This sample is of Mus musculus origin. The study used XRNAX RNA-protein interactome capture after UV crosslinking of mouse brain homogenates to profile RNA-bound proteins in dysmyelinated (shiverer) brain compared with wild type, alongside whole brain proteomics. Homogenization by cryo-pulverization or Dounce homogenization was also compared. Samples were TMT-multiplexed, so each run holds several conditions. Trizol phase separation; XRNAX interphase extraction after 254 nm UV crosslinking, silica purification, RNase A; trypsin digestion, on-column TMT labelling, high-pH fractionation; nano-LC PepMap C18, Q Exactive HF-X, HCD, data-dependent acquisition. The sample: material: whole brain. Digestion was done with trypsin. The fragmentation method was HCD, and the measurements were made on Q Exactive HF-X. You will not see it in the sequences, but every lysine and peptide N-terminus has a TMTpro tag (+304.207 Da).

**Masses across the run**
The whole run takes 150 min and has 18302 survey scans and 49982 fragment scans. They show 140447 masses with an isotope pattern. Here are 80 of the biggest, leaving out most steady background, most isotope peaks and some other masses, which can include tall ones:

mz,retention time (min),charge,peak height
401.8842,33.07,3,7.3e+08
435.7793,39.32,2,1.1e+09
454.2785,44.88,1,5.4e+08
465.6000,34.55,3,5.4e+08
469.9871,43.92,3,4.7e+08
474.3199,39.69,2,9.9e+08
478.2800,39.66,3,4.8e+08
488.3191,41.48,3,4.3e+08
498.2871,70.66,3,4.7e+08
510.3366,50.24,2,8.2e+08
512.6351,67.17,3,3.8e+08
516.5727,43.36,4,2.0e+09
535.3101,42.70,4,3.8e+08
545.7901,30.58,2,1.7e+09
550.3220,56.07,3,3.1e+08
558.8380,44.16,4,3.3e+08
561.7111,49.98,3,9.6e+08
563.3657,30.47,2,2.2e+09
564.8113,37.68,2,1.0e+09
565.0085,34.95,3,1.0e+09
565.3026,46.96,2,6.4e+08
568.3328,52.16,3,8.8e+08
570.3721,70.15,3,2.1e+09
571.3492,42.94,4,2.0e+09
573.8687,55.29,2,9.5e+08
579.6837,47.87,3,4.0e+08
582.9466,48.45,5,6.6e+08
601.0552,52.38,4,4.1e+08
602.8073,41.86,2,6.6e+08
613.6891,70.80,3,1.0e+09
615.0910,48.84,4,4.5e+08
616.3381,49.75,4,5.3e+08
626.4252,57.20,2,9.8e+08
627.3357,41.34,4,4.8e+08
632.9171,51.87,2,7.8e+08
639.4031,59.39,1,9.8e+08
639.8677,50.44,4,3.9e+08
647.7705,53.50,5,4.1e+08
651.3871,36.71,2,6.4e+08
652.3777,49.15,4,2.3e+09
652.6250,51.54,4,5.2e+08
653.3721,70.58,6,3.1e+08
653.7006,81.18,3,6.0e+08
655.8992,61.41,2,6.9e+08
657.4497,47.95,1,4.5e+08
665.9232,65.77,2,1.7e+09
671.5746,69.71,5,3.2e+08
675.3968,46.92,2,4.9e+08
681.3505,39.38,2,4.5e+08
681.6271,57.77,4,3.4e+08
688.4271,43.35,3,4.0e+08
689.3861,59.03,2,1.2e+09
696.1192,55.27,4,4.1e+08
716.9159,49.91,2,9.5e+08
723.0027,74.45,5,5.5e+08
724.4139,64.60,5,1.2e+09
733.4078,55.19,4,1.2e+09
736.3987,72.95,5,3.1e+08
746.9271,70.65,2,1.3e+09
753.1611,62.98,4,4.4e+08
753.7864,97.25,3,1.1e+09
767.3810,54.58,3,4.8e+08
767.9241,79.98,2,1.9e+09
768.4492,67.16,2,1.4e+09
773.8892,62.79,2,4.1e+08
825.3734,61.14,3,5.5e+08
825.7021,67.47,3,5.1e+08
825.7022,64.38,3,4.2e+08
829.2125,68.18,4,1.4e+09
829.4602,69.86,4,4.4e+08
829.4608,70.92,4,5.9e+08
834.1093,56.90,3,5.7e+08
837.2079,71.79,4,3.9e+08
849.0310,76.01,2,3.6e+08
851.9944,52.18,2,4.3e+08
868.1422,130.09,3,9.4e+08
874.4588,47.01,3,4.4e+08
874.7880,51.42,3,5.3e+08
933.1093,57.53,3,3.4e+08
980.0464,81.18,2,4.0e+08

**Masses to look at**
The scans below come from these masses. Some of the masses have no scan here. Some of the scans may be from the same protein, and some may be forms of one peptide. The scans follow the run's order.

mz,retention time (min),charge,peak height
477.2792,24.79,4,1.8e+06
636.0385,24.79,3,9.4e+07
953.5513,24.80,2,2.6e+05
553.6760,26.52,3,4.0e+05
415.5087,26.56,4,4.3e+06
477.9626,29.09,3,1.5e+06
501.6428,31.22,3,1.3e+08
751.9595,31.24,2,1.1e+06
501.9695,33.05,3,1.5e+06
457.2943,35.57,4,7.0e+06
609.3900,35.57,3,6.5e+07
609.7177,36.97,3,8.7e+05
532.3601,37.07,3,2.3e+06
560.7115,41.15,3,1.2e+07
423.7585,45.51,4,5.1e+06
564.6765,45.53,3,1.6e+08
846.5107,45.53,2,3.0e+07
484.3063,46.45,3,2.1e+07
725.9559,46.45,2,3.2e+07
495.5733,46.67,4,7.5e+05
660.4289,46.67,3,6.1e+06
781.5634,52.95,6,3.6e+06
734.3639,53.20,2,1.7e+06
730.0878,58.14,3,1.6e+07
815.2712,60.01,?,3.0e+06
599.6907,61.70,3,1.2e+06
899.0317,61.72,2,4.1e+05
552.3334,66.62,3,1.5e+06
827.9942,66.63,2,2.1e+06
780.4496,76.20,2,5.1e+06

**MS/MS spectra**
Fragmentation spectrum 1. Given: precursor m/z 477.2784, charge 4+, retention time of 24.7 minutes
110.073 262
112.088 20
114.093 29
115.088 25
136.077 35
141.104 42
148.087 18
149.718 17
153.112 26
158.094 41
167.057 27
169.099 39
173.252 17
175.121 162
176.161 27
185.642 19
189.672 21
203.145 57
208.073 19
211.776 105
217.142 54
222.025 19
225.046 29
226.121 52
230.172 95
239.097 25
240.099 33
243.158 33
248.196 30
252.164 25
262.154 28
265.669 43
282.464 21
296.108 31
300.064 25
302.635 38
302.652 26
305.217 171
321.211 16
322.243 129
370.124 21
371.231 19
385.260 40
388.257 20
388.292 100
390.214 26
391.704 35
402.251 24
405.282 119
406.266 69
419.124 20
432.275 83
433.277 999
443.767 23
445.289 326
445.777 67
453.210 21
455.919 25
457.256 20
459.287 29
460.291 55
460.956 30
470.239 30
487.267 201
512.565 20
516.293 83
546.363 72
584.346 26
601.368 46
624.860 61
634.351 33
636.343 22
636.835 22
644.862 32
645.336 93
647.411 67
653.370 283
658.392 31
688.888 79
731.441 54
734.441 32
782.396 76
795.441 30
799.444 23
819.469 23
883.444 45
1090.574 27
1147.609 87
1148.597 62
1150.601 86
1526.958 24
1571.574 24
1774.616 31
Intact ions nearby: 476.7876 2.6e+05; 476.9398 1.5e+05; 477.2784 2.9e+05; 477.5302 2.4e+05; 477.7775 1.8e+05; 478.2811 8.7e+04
Peptide call: QPAGSNQKPQSR, 99%
What each peak is: 433.28 b1, 653.37 y9^2, 487.27 y4, 305.22 whole tag, 175.12 y1, 405.28 a1, 688.89 y10^2, 624.86 y8^2, 460.29 y5^2, 226.12 int. PAG, 601.37 b3, 158.09 y1-NH3, 644.86 y9-NH3^2, 658.39 b4, 470.24 y4-NH3, 262.15 y2, 584.35 b3-NH3, 390.21 y3, 112.09 imm. R-NH3

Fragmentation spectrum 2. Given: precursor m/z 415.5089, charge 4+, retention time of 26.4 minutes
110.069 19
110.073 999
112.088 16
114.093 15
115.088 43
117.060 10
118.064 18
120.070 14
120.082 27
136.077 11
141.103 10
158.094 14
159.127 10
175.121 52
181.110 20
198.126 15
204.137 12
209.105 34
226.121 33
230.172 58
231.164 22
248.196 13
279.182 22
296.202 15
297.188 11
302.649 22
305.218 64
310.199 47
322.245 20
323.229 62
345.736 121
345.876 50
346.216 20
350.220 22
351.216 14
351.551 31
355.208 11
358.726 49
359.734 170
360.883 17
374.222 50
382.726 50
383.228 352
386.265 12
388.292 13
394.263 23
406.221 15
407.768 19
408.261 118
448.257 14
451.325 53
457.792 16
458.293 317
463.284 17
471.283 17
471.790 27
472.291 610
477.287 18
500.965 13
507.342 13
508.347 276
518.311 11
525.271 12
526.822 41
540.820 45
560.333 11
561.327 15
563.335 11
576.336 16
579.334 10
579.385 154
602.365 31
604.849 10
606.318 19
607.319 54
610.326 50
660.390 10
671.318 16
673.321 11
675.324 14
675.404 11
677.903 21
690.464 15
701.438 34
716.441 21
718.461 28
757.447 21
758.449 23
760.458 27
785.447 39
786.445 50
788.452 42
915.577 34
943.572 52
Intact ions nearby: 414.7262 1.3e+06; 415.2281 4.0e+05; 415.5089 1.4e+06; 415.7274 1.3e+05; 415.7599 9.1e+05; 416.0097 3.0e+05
Peptide call: RASVPQHAGK, 99%
What each peak is: 110.07 imm. H, 472.29 b6^2, 508.35 y2, 359.73 b4^2, 579.39 y3, 408.26 b5^2, 305.22 whole tag, 451.33 y1, 943.57 b6, 358.73 y4^2, 310.20 b3^2, 540.82 b7^2, 209.11 int. HA, 915.58 a6, 701.44 b4-NH3, 226.12 int. PQ, 602.37 b3-NH3, 718.46 b4, 231.16 b1^2, 716.44 y4, 181.11 int. HA-CO, 360.88 b7^3, 471.28 y6^2, 463.28 b6-H2O^2, 112.09 imm. R-NH3, 576.34 b8^2, 690.46 a4, 198.13 int. PQ-CO, 351.22 b4-NH3^2, 604.85 b9^2

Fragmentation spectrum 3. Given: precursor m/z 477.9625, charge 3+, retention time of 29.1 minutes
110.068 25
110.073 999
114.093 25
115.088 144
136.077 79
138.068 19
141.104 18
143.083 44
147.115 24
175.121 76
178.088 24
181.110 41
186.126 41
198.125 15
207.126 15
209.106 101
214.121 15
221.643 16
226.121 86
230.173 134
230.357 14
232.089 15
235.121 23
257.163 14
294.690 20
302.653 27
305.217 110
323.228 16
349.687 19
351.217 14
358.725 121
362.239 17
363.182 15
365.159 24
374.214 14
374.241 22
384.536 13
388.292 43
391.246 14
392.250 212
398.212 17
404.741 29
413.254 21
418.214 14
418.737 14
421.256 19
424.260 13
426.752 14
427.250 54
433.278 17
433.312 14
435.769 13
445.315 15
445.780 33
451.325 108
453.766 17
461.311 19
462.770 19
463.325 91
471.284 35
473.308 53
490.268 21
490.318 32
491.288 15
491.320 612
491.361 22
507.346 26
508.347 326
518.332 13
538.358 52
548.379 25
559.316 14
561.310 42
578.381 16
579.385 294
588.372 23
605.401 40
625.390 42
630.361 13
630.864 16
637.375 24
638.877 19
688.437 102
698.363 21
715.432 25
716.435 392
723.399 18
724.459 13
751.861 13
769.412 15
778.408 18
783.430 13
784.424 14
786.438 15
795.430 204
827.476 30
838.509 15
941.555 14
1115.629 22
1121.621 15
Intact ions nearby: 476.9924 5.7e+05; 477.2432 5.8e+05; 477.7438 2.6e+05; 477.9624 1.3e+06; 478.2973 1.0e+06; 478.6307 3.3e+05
Against scan 2, this peptide measures about 227.14 Da lighter. The peaks in common include that scan's y1, y2, y3, y4^2 and y6^2. Moved by the same mass, divided by the ion's charge: that scan's b4 to 491.32 (b2 here), b6 to 716.44 (b4 here), b7^2 to 427.25 (b5^2 here), b8^2 to 462.77 (b6^2 here).
Peptide call: SVPQHAGK, 99%
What each peak is: 110.07 imm. H, 491.32 b2, 716.44 b4, 508.35 y2, 579.39 y3, 392.25 b1, 358.73 y4^2, 305.22 whole tag, 451.33 y1, 688.44 a4, 209.11 int. HA, 463.33 a2, 226.12 int. PQ, 427.25 b5^2, 473.31 b2-H2O, 181.11 int. HA-CO, 471.28 y6^2, 827.48 y5-NH3, 588.37 b3, 462.77 b6^2, 453.77 b6-H2O^2, 198.13 int. PQ-CO, 363.18 int. PQH, 418.74 b5-NH3^2, 433.31 y1-H2O, 941.56 y6

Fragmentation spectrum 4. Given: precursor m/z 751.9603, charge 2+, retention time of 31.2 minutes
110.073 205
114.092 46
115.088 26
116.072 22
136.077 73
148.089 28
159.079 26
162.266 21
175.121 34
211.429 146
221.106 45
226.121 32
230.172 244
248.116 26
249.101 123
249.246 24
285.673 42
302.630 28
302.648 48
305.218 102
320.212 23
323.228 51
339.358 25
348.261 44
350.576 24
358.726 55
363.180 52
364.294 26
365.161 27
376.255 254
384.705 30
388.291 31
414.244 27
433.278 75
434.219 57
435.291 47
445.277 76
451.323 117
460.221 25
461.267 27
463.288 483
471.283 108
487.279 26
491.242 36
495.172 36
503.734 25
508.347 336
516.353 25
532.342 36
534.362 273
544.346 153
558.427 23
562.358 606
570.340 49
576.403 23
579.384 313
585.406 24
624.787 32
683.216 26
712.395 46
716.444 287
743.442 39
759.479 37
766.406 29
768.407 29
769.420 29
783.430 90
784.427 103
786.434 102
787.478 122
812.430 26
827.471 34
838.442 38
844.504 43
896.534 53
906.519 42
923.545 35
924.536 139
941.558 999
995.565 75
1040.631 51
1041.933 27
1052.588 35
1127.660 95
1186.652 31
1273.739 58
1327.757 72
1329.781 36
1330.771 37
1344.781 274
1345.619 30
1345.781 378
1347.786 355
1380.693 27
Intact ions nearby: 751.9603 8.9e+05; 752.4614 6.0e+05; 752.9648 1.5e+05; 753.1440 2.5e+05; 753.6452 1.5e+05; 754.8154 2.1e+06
Against scan 3, this peptide measures about 71.04 Da heavier. Shared peaks include scan 3's y1, y2, y3, y4^2, y6 and y6^2. Moved by the same mass: scan 3's b1 to 463.29 (b2 here), b2 to 562.36 (b3 here), b4 to 787.48 (b5 here).
Peptide call: ASVPQHAGK, 99%
What each peak is: 941.56 y6, 562.36 b3, 463.29 b2, 508.35 y2, 579.38 y3, 716.44 y4, 534.36 a3, 376.26 b1, 110.07 imm. H, 544.35 b3-H2O, 924.54 b6, 787.48 b5, 451.32 y1, 471.28 y6^2, 305.22 whole tag, 1127.66 y8, 445.28 b2-H2O, 995.57 b7, 434.22 int. PQHA, 358.73 y4^2, 896.53 a6, 363.18 int. PQH, 1040.63 y7, 435.29 a2, 348.26 a1, 844.50 y5, 906.52 b6-H2O, 743.44 p-NH3^2, 759.48 a5, 491.24 int. PQHAG, 1052.59 b8, 827.47 y5-NH3, 226.12 int. PQ, 414.24 y5-NH3^2

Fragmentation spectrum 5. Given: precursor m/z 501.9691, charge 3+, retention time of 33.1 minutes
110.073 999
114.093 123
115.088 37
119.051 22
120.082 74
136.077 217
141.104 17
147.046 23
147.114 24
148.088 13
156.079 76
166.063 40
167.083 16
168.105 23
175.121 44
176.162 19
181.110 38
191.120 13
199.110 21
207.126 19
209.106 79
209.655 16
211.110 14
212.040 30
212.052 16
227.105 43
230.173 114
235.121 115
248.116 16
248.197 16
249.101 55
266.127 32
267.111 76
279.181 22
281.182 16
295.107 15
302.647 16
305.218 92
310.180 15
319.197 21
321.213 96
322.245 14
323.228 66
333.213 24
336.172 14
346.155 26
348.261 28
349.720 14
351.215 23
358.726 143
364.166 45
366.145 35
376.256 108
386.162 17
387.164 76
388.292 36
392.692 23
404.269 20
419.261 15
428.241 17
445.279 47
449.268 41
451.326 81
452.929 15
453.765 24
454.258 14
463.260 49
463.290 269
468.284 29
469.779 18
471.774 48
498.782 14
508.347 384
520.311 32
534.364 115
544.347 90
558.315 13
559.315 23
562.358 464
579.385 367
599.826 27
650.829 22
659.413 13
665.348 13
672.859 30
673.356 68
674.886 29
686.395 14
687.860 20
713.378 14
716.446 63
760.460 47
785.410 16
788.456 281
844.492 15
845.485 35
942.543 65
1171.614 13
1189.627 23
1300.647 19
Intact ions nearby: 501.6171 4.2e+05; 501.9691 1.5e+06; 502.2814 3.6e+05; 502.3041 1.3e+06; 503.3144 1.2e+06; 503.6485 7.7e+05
Against scan 4, the neutral mass is about 0.98 Da heavier. The peaks in common include scan 4's b1, b2, b3, y1, y2, y3, y4 and y4^2. Moved by the same mass, divided by the ion's charge: that scan's b5 to 788.46, y5 to 845.49, y6 to 942.54, y6^2 to 471.77.
Peptide call: ASVPQ[Deamidated]HAGK, 99%
What each peak is: 110.07 imm. H, 562.36 b3, 508.35 y2, 579.39 y3, 788.46 b5, 463.29 b2, 358.73 y4^2, 534.36 a3, 376.26 b1, 305.22 whole tag, 544.35 b3-H2O, 451.33 y1, 209.11 int. HA, 267.11 int. Q[Deamidated]H, 942.54 y6, 716.45 y4, 463.26 b6^2, 471.77 y6^2, 445.28 b2-H2O, 760.46 a5, 364.17 int. PQ[Deamidated]H, 227.11 int. PQ[Deamidated], 181.11 int. HA-CO, 845.49 y5, 266.13 int. HAG, 348.26 a1, 199.11 int. PQ[Deamidated]-CO, 454.26 b6-H2O^2, 498.78 b7^2, 659.41 b4

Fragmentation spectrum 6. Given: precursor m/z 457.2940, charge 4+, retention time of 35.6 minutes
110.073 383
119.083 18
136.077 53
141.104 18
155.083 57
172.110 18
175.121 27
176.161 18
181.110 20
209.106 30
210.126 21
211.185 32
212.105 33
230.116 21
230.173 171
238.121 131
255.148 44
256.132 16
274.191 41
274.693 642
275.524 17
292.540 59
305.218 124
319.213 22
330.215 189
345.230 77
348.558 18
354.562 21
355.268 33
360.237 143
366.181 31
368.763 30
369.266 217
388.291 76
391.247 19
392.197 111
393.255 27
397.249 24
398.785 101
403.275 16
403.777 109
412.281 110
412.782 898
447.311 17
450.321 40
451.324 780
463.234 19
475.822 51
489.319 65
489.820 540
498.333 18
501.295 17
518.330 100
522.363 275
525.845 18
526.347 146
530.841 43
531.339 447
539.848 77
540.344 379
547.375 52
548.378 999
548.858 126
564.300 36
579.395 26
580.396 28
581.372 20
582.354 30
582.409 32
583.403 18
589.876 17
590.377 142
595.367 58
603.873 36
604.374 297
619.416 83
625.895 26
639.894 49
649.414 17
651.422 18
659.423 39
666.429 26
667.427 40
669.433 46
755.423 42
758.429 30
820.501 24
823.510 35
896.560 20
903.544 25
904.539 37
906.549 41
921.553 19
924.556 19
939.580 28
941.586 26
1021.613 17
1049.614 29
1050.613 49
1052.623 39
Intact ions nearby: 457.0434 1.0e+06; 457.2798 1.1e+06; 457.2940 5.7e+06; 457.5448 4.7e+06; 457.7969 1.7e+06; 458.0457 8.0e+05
Peptide call: KSPGTQAPK, 99%
What each peak is: 548.38 y2, 412.78 b2^2, 451.32 y1, 274.69 y2^2, 489.82 b4^2, 531.34 b5-H2O^2, 540.34 b5^2, 604.37 b6^2, 369.27 b1^2, 238.12 int. PGT-H2O, 305.22 whole tag, 403.78 b2-H2O^2, 619.42 y3, 595.37 b6-H2O^2, 155.08 int. PG, 639.89 b7^2, 212.11 int. TQ-H2O, 230.12 int. TQ, 256.13 int. PGT

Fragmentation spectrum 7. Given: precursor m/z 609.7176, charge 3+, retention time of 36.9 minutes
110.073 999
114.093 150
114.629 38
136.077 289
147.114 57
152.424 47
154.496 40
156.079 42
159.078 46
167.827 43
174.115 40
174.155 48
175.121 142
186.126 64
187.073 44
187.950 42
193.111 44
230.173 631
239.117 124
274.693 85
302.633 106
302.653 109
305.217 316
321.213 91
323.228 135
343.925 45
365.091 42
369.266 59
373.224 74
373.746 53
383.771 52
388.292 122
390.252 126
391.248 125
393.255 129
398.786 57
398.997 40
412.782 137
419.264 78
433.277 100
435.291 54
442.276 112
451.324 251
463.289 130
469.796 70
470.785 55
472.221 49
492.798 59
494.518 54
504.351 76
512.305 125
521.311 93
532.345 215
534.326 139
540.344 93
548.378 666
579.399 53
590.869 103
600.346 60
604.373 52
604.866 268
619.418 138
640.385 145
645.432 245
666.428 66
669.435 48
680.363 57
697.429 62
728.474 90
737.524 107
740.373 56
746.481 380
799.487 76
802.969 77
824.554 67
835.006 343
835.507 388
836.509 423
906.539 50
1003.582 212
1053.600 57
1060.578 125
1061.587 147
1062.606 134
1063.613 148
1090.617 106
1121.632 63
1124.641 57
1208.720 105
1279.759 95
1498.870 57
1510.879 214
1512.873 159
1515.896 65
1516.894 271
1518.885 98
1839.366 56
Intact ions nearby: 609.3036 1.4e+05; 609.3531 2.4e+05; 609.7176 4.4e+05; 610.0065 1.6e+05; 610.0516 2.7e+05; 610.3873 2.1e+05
Against scan 6, the neutral mass is about 0.98 Da heavier. Shared peaks include scan 6's b1^2, b2^2, b5^2, y1, y2, y2^2 and y3. Shifted by that mass, divided by the ion's charge: scan 6's b6^2 to 604.87, b7^2 to 640.39.
Peptide call: KSPGTQ[Deamidated]APK, 99%
What each peak is: 548.38 y2, 305.22 whole tag, 604.87 b6^2, 451.32 y1, 1003.58 y7, 640.39 b7^2, 619.42 y3, 412.78 b2^2, 737.52 b1, 1090.62 y8, 1208.72 b6, 1279.76 b7, 540.34 b5^2, 274.69 y2^2, 824.55 b2, 369.27 b1^2, 906.54 y6

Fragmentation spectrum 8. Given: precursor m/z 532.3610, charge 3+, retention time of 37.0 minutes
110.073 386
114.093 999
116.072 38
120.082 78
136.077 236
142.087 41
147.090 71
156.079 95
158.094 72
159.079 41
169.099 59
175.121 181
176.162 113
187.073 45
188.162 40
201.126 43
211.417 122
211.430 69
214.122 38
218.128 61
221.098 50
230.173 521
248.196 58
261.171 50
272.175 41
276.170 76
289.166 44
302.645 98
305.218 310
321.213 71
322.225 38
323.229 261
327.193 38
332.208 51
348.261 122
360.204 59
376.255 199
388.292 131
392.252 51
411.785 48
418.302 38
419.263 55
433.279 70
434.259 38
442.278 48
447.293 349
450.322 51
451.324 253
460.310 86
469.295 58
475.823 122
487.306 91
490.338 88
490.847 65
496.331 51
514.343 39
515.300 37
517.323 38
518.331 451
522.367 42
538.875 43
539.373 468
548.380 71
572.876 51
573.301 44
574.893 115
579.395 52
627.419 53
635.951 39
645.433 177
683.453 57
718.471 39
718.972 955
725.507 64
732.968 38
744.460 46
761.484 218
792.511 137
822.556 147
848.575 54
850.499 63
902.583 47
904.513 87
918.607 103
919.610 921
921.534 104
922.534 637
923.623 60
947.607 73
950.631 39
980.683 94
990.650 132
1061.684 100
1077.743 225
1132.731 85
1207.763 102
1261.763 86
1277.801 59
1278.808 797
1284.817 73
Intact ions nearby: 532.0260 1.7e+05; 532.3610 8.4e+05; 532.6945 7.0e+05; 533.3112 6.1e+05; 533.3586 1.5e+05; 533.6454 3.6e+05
Peptide call: AAAPPKK, 90%
What each peak is: 539.37 y4^2, 518.33 b3, 447.29 b2, 305.22 whole tag, 451.32 y1, 1077.74 y4, 376.26 b1, 348.26 a1, 574.89 y5^2, 980.68 y3, 490.34 a3, 490.85 y3^2, 572.88 b6^2

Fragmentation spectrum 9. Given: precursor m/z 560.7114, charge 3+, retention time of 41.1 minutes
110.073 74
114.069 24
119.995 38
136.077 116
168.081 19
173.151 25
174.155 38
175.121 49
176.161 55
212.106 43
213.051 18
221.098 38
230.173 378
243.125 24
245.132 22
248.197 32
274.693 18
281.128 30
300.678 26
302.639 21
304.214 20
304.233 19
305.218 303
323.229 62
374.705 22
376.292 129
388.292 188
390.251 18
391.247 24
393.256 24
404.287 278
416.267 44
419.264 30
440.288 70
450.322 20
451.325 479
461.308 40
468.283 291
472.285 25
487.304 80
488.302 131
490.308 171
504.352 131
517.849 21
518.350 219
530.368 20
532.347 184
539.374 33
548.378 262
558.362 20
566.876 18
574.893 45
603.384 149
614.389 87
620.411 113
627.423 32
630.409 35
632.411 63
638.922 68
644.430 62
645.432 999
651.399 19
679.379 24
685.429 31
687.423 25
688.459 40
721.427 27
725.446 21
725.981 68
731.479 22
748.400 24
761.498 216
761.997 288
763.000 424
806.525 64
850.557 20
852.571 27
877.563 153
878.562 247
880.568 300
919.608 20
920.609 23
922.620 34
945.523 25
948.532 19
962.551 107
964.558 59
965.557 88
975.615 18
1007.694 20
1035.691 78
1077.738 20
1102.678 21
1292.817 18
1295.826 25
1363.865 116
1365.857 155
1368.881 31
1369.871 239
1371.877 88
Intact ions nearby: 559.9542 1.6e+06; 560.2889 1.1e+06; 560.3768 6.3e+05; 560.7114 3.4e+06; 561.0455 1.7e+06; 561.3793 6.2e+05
Peptide call: VQAKPPK, 99%
What each peak is: 645.43 y3, 451.33 y1, 305.22 whole tag, 404.29 b1, 548.38 y2, 518.35 b4^2, 532.35 b2, 603.38 b3, 504.35 a2, 376.29 a1, 1035.69 b4, 638.92 y6^2, 632.41 int. QAK, 574.89 y5^2, 630.41 y6-NH3^2, 539.37 y4^2, 627.42 y3-H2O, 1077.74 y4, 1007.69 a4, 558.36 b5-NH3^2, 530.37 y2-H2O, 274.69 y2^2, 566.88 b5^2

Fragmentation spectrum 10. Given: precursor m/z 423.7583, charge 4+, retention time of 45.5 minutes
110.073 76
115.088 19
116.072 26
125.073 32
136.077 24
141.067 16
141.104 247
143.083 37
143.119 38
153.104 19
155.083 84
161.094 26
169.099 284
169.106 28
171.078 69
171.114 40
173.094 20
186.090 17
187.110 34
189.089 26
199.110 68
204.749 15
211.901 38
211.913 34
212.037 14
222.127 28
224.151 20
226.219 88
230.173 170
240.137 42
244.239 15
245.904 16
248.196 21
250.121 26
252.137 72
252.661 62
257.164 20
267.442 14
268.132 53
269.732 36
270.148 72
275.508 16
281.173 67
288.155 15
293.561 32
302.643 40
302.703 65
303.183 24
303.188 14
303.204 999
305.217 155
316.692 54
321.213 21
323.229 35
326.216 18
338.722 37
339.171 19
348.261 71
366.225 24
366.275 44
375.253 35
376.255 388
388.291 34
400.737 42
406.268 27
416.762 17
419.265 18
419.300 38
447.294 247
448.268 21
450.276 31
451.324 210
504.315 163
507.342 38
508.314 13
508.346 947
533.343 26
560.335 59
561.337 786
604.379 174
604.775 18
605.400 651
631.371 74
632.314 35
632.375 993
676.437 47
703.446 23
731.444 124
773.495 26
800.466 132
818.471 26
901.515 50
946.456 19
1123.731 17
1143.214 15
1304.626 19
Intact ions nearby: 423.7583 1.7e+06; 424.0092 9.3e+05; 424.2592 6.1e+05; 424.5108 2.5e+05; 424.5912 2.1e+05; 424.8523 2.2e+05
Peptide call: AAGGAVSTPAPGK, 99%
What each peak is: 303.20 y3^2, 632.38 b5, 508.35 y2, 561.34 b4, 605.40 y3, 376.26 b1, 169.10 int. PA, 447.29 b2, 141.10 int. PA-CO, 451.32 y1, 604.38 a5, 504.32 b3, 305.22 whole tag, 800.47 b7-H2O, 731.44 b6, 155.08 int. PG, 270.15 int. TPA, 252.14 int. TPA-H2O, 348.26 a1, 171.08 int. ST-H2O, 199.11 int. TP, 901.52 b8-H2O, 676.44 y4, 171.11 int. AV, 143.12 int. AV-CO, 419.30 a2, 338.72 y4^2, 187.11 int. VS, 773.50 y5, 818.47 b7, 161.09 int. ST-CO, 533.34 a4, 189.09 int. ST, 703.45 a6, 186.09 int. AGG

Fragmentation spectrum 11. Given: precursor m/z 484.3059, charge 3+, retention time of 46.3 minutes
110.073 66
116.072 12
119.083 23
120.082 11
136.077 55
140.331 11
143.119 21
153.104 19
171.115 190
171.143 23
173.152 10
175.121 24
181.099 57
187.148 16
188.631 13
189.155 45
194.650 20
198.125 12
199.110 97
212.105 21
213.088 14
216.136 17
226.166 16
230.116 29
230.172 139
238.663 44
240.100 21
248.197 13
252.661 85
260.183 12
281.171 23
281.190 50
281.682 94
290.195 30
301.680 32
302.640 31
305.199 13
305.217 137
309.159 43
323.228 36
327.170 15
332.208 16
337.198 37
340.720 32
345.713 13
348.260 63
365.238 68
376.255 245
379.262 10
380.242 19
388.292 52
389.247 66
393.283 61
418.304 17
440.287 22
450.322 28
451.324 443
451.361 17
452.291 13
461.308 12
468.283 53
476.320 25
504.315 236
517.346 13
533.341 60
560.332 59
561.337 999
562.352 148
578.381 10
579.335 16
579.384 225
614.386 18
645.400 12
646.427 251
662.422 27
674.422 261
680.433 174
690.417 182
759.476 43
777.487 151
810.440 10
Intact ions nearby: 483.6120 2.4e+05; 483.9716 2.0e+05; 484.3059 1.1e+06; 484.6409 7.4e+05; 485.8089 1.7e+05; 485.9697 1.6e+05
Peptide call: AQGLPTQK, 99%
What each peak is: 561.34 b3, 451.32 y1, 674.42 b4, 646.43 a4, 376.26 b1, 504.32 b2, 579.38 y2, 171.12 int. GL, 680.43 y3, 777.49 y4, 562.35 y2-NH3, 305.22 whole tag, 199.11 int. PT, 281.68 y2-NH3^2, 389.25 y4^2, 348.26 a1, 533.34 a3, 181.10 int. PT-H2O, 759.48 y4-H2O, 309.16 int. PTQ-H2O, 340.72 y3^2, 290.20 y2^2, 230.12 int. TQ, 662.42 y3-H2O, 476.32 a2, 143.12 int. GL-CO, 212.11 int. TQ-H2O, 380.24 y4-H2O^2, 226.17 y1^2, 332.21 y3-NH3^2, 327.17 int. PTQ

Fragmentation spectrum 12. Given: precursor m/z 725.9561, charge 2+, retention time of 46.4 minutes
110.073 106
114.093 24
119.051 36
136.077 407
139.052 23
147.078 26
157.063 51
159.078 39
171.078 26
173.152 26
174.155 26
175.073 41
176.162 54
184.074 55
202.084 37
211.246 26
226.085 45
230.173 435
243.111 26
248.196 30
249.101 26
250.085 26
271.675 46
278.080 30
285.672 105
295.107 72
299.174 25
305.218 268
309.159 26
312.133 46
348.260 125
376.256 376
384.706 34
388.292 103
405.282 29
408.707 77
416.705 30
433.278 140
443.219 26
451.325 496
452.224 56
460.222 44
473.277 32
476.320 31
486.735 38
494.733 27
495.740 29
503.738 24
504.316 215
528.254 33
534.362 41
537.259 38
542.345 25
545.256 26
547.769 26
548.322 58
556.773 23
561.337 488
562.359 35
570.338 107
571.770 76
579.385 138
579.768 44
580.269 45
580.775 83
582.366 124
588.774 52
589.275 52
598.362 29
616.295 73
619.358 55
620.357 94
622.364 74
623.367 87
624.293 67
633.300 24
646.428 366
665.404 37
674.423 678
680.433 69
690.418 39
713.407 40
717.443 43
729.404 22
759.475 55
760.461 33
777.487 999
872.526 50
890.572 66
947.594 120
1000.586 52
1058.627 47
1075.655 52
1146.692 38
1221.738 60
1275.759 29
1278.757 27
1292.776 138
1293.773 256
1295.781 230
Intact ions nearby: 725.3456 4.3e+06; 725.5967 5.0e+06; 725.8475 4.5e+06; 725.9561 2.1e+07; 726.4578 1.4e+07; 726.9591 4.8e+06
The same neutral mass as scan 11, at another charge and at about the same time. The peaks in common include that scan's b1, b2, b3, b4, y1, y2, y3 and y4.
Peptide call: AQGLPTQK, 99%
What each peak is: 777.49 y4, 674.42 b4, 451.33 y1, 561.34 b3, 376.26 b1, 646.43 a4, 305.22 whole tag, 504.32 b2, 579.39 y2, 348.26 a1, 947.59 y6, 680.43 y3, 890.57 y5, 759.48 y4-H2O, 1000.59 b7, 1075.66 y7, 872.53 b6, 1058.63 y7-NH3, 717.44 p-NH3^2, 562.36 y2-NH3, 760.46 y4-NH3, 476.32 a2, 299.17 int. QGL

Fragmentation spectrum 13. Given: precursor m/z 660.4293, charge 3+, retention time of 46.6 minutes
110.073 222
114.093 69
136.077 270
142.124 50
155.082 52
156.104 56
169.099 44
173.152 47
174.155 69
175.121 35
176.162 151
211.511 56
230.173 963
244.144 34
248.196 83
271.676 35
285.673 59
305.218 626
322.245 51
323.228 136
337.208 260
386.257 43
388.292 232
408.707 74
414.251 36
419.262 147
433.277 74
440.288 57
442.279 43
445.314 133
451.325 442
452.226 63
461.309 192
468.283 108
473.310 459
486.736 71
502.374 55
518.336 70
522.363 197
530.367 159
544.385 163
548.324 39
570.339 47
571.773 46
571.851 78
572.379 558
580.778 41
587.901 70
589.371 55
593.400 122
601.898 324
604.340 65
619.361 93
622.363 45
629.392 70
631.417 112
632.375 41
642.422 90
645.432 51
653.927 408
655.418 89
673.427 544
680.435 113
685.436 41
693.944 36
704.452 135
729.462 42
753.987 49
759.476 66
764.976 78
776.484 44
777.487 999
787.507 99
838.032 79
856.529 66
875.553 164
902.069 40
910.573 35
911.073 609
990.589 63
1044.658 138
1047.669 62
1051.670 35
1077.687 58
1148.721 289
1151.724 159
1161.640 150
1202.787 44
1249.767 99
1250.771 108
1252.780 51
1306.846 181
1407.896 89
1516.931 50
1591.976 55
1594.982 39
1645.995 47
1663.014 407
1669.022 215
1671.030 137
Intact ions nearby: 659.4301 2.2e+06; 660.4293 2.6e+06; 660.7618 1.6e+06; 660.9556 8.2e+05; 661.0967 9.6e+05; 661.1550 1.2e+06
Peptide call: PAVTPKPSAAK, 99%
What each peak is: 777.49 y5, 305.22 whole tag, 572.38 b3, 673.43 b4, 473.31 b2, 451.33 y1, 653.93 y7^2, 601.90 b6^2, 522.36 y2, 1306.85 y7, 544.39 a3, 704.45 y8^2, 445.31 a2, 593.40 y3, 680.44 y4, 631.42 int. TPK, 1407.90 y8, 655.42 b4-H2O, 764.98 b10^2, 759.48 y5-H2O, 856.53 int. PKPSAA, 645.43 a4, 753.99 y9^2, 1202.79 b6, 729.46 b9^2, 693.94 b8^2

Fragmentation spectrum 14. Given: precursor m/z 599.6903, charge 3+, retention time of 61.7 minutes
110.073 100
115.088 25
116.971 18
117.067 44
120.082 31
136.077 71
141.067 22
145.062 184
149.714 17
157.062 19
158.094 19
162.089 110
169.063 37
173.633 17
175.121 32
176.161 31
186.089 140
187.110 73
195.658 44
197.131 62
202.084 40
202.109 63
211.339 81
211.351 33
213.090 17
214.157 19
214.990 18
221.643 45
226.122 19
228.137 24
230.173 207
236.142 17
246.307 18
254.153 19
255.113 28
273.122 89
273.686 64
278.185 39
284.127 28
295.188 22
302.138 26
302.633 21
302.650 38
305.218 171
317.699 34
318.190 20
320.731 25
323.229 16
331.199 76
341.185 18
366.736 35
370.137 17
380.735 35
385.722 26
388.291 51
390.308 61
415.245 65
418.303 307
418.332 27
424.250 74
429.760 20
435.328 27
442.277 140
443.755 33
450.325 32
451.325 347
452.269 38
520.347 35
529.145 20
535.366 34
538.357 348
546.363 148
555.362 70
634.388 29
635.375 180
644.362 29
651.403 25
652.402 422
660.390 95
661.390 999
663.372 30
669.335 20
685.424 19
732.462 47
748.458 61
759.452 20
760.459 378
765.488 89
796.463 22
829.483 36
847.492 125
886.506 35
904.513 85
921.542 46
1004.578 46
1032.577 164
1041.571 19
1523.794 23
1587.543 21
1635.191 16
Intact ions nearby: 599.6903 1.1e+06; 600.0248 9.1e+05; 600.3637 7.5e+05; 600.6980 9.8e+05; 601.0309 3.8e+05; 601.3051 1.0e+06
Peptide call: LQDVSGQLNSK, 99%
What each peak is: 661.39 b3, 652.40 y3, 760.46 b4, 538.36 y2, 451.33 y1, 418.30 b1, 145.06 int. SG, 635.38 y3-NH3, 305.22 whole tag, 1032.58 b7, 546.36 b2, 186.09 int. GQ, 847.49 b5, 273.12 int. SGQ, 765.49 y4, 904.51 b6, 187.11 int. VS, 748.46 y4-NH3, 390.31 a1, 732.46 a4, 1004.58 a7, 117.07 int. SG-CO, 202.08 int. NS, 829.48 b5-H2O, 886.51 b6-H2O, 520.35 y2-H2O, 317.70 y3-H2O^2, 644.36 b3-NH3, 634.39 y3-H2O, 255.11 int. SGQ-H2O, 284.13 int. DVS-H2O, 302.14 int. DVS, 228.14 int. LN, 318.19 y3-NH3^2, 158.09 int. GQ-CO

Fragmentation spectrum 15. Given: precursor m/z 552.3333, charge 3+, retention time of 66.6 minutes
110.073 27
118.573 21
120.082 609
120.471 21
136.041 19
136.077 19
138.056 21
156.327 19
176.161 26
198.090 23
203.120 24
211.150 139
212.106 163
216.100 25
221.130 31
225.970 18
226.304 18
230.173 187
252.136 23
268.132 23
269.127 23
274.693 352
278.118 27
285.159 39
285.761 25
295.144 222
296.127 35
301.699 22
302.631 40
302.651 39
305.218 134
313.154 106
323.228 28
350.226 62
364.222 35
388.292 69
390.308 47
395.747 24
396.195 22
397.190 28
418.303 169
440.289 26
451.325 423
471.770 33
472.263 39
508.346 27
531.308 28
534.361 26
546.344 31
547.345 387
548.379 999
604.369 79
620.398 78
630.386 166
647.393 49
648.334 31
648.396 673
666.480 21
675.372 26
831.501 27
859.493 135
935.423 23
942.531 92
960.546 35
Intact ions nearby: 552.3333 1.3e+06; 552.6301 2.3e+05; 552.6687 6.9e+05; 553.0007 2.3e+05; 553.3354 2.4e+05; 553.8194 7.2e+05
Peptide call: LETPNTFPK, 99%
What each peak is: 548.38 y2, 648.40 b3, 120.08 imm. F, 451.33 y1, 547.35 b2, 274.69 y2^2, 295.14 int. TPN-H2O, 418.30 b1, 630.39 b3-H2O, 212.11 int. PN, 859.49 b5, 305.22 whole tag, 313.15 int. TPN, 942.53 b6-H2O, 620.40 a3, 390.31 a1, 960.55 b6, 831.50 a5, 216.10 int. NT, 198.09 int. NT-H2O

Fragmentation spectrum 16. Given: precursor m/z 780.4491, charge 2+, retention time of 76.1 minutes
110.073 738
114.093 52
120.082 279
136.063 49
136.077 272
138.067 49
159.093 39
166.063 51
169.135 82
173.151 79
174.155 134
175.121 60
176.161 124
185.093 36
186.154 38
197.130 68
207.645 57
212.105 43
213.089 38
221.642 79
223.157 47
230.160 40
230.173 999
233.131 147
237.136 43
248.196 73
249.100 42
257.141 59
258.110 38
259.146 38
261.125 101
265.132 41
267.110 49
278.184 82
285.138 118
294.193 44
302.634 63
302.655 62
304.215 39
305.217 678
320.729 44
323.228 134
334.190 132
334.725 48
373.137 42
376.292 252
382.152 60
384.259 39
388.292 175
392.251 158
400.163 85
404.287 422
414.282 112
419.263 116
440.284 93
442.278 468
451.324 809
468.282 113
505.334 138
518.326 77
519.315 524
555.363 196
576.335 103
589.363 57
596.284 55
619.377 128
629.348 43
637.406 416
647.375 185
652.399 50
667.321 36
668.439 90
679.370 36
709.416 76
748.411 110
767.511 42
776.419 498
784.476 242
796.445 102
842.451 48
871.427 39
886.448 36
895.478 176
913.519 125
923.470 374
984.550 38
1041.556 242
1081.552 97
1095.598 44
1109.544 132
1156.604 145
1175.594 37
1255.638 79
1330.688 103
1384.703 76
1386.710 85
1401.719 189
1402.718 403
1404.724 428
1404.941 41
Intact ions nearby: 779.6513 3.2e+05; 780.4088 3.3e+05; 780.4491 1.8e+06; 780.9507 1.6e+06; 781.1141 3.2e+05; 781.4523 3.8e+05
Peptide call: VDGAEFWK, 99%
What each peak is: 451.32 y1, 305.22 whole tag, 519.32 b2, 776.42 b5, 404.29 b1, 637.41 y2, 120.08 imm. F, 376.29 a1, 784.48 y3, 647.38 b4, 1156.60 y7, 619.38 a4, 913.52 y4, 576.34 b3, 373.14 int. DGAE, 159.09 imm. W, 258.11 int. GAE, 984.55 y5

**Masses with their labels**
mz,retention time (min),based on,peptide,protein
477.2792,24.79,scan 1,QPAGSNQKPQSR,Nolc1
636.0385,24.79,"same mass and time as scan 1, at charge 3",QPAGSNQKPQSR,Nolc1
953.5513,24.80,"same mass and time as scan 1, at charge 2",QPAGSNQKPQSR,Nolc1
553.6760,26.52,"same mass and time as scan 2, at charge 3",RASVPQHAGK,Nolc1
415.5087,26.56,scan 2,RASVPQHAGK,Nolc1
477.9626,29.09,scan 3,SVPQHAGK,Nolc1
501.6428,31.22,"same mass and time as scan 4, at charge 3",ASVPQHAGK,Nolc1
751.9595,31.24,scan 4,ASVPQHAGK,Nolc1
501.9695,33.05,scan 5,ASVPQ[Deamidated]HAGK,Nolc1
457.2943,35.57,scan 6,KSPGTQAPK,Nolc1
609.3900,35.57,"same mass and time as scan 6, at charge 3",KSPGTQAPK,Nolc1
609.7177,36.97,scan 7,KSPGTQ[Deamidated]APK,Nolc1
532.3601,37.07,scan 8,AAAPPKK,Nolc1
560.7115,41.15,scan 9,VQAKPPK,Chd1
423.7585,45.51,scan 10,AAGGAVSTPAPGK,Nolc1
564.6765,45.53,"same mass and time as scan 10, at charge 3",AAGGAVSTPAPGK,Nolc1
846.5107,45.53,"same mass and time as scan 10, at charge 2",AAGGAVSTPAPGK,Nolc1
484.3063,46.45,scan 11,AQGLPTQK,Nolc1
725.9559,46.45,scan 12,AQGLPTQK,Nolc1
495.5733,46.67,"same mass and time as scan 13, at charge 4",PAVTPKPSAAK,Nolc1
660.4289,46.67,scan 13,PAVTPKPSAAK,Nolc1
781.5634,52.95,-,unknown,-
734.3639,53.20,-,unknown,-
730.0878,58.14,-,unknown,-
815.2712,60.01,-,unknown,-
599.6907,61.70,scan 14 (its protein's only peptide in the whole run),LQDVSGQLNSK,Brd3 (rests on one peptide)
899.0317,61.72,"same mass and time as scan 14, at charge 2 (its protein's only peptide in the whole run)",LQDVSGQLNSK,Brd3 (rests on one peptide)
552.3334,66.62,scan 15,LETPNTFPK,Nolc1
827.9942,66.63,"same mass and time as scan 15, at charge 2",LETPNTFPK,Nolc1
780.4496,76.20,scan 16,VDGAEFWK,Chd1

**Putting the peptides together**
- Scans 1, 2, 3, 4, 5, 6, 7, 8, 10, 11, 12, 13 and 15: 10 peptides of Nucleolar and coiled-body phosphoprotein 1 (Nolc1, E9Q5C9). These scans cover residues 100-107, 114-123, 244-250, 311-319, 397-407, 414-425, 497-509 and 608-616 of its 702 residues.
- Scans 9 and 16: 2 peptides of Chromodomain-helicase-DNA-binding protein 1 (Chd1, P40201). These scans cover residues 74-88 of its 1711 residues.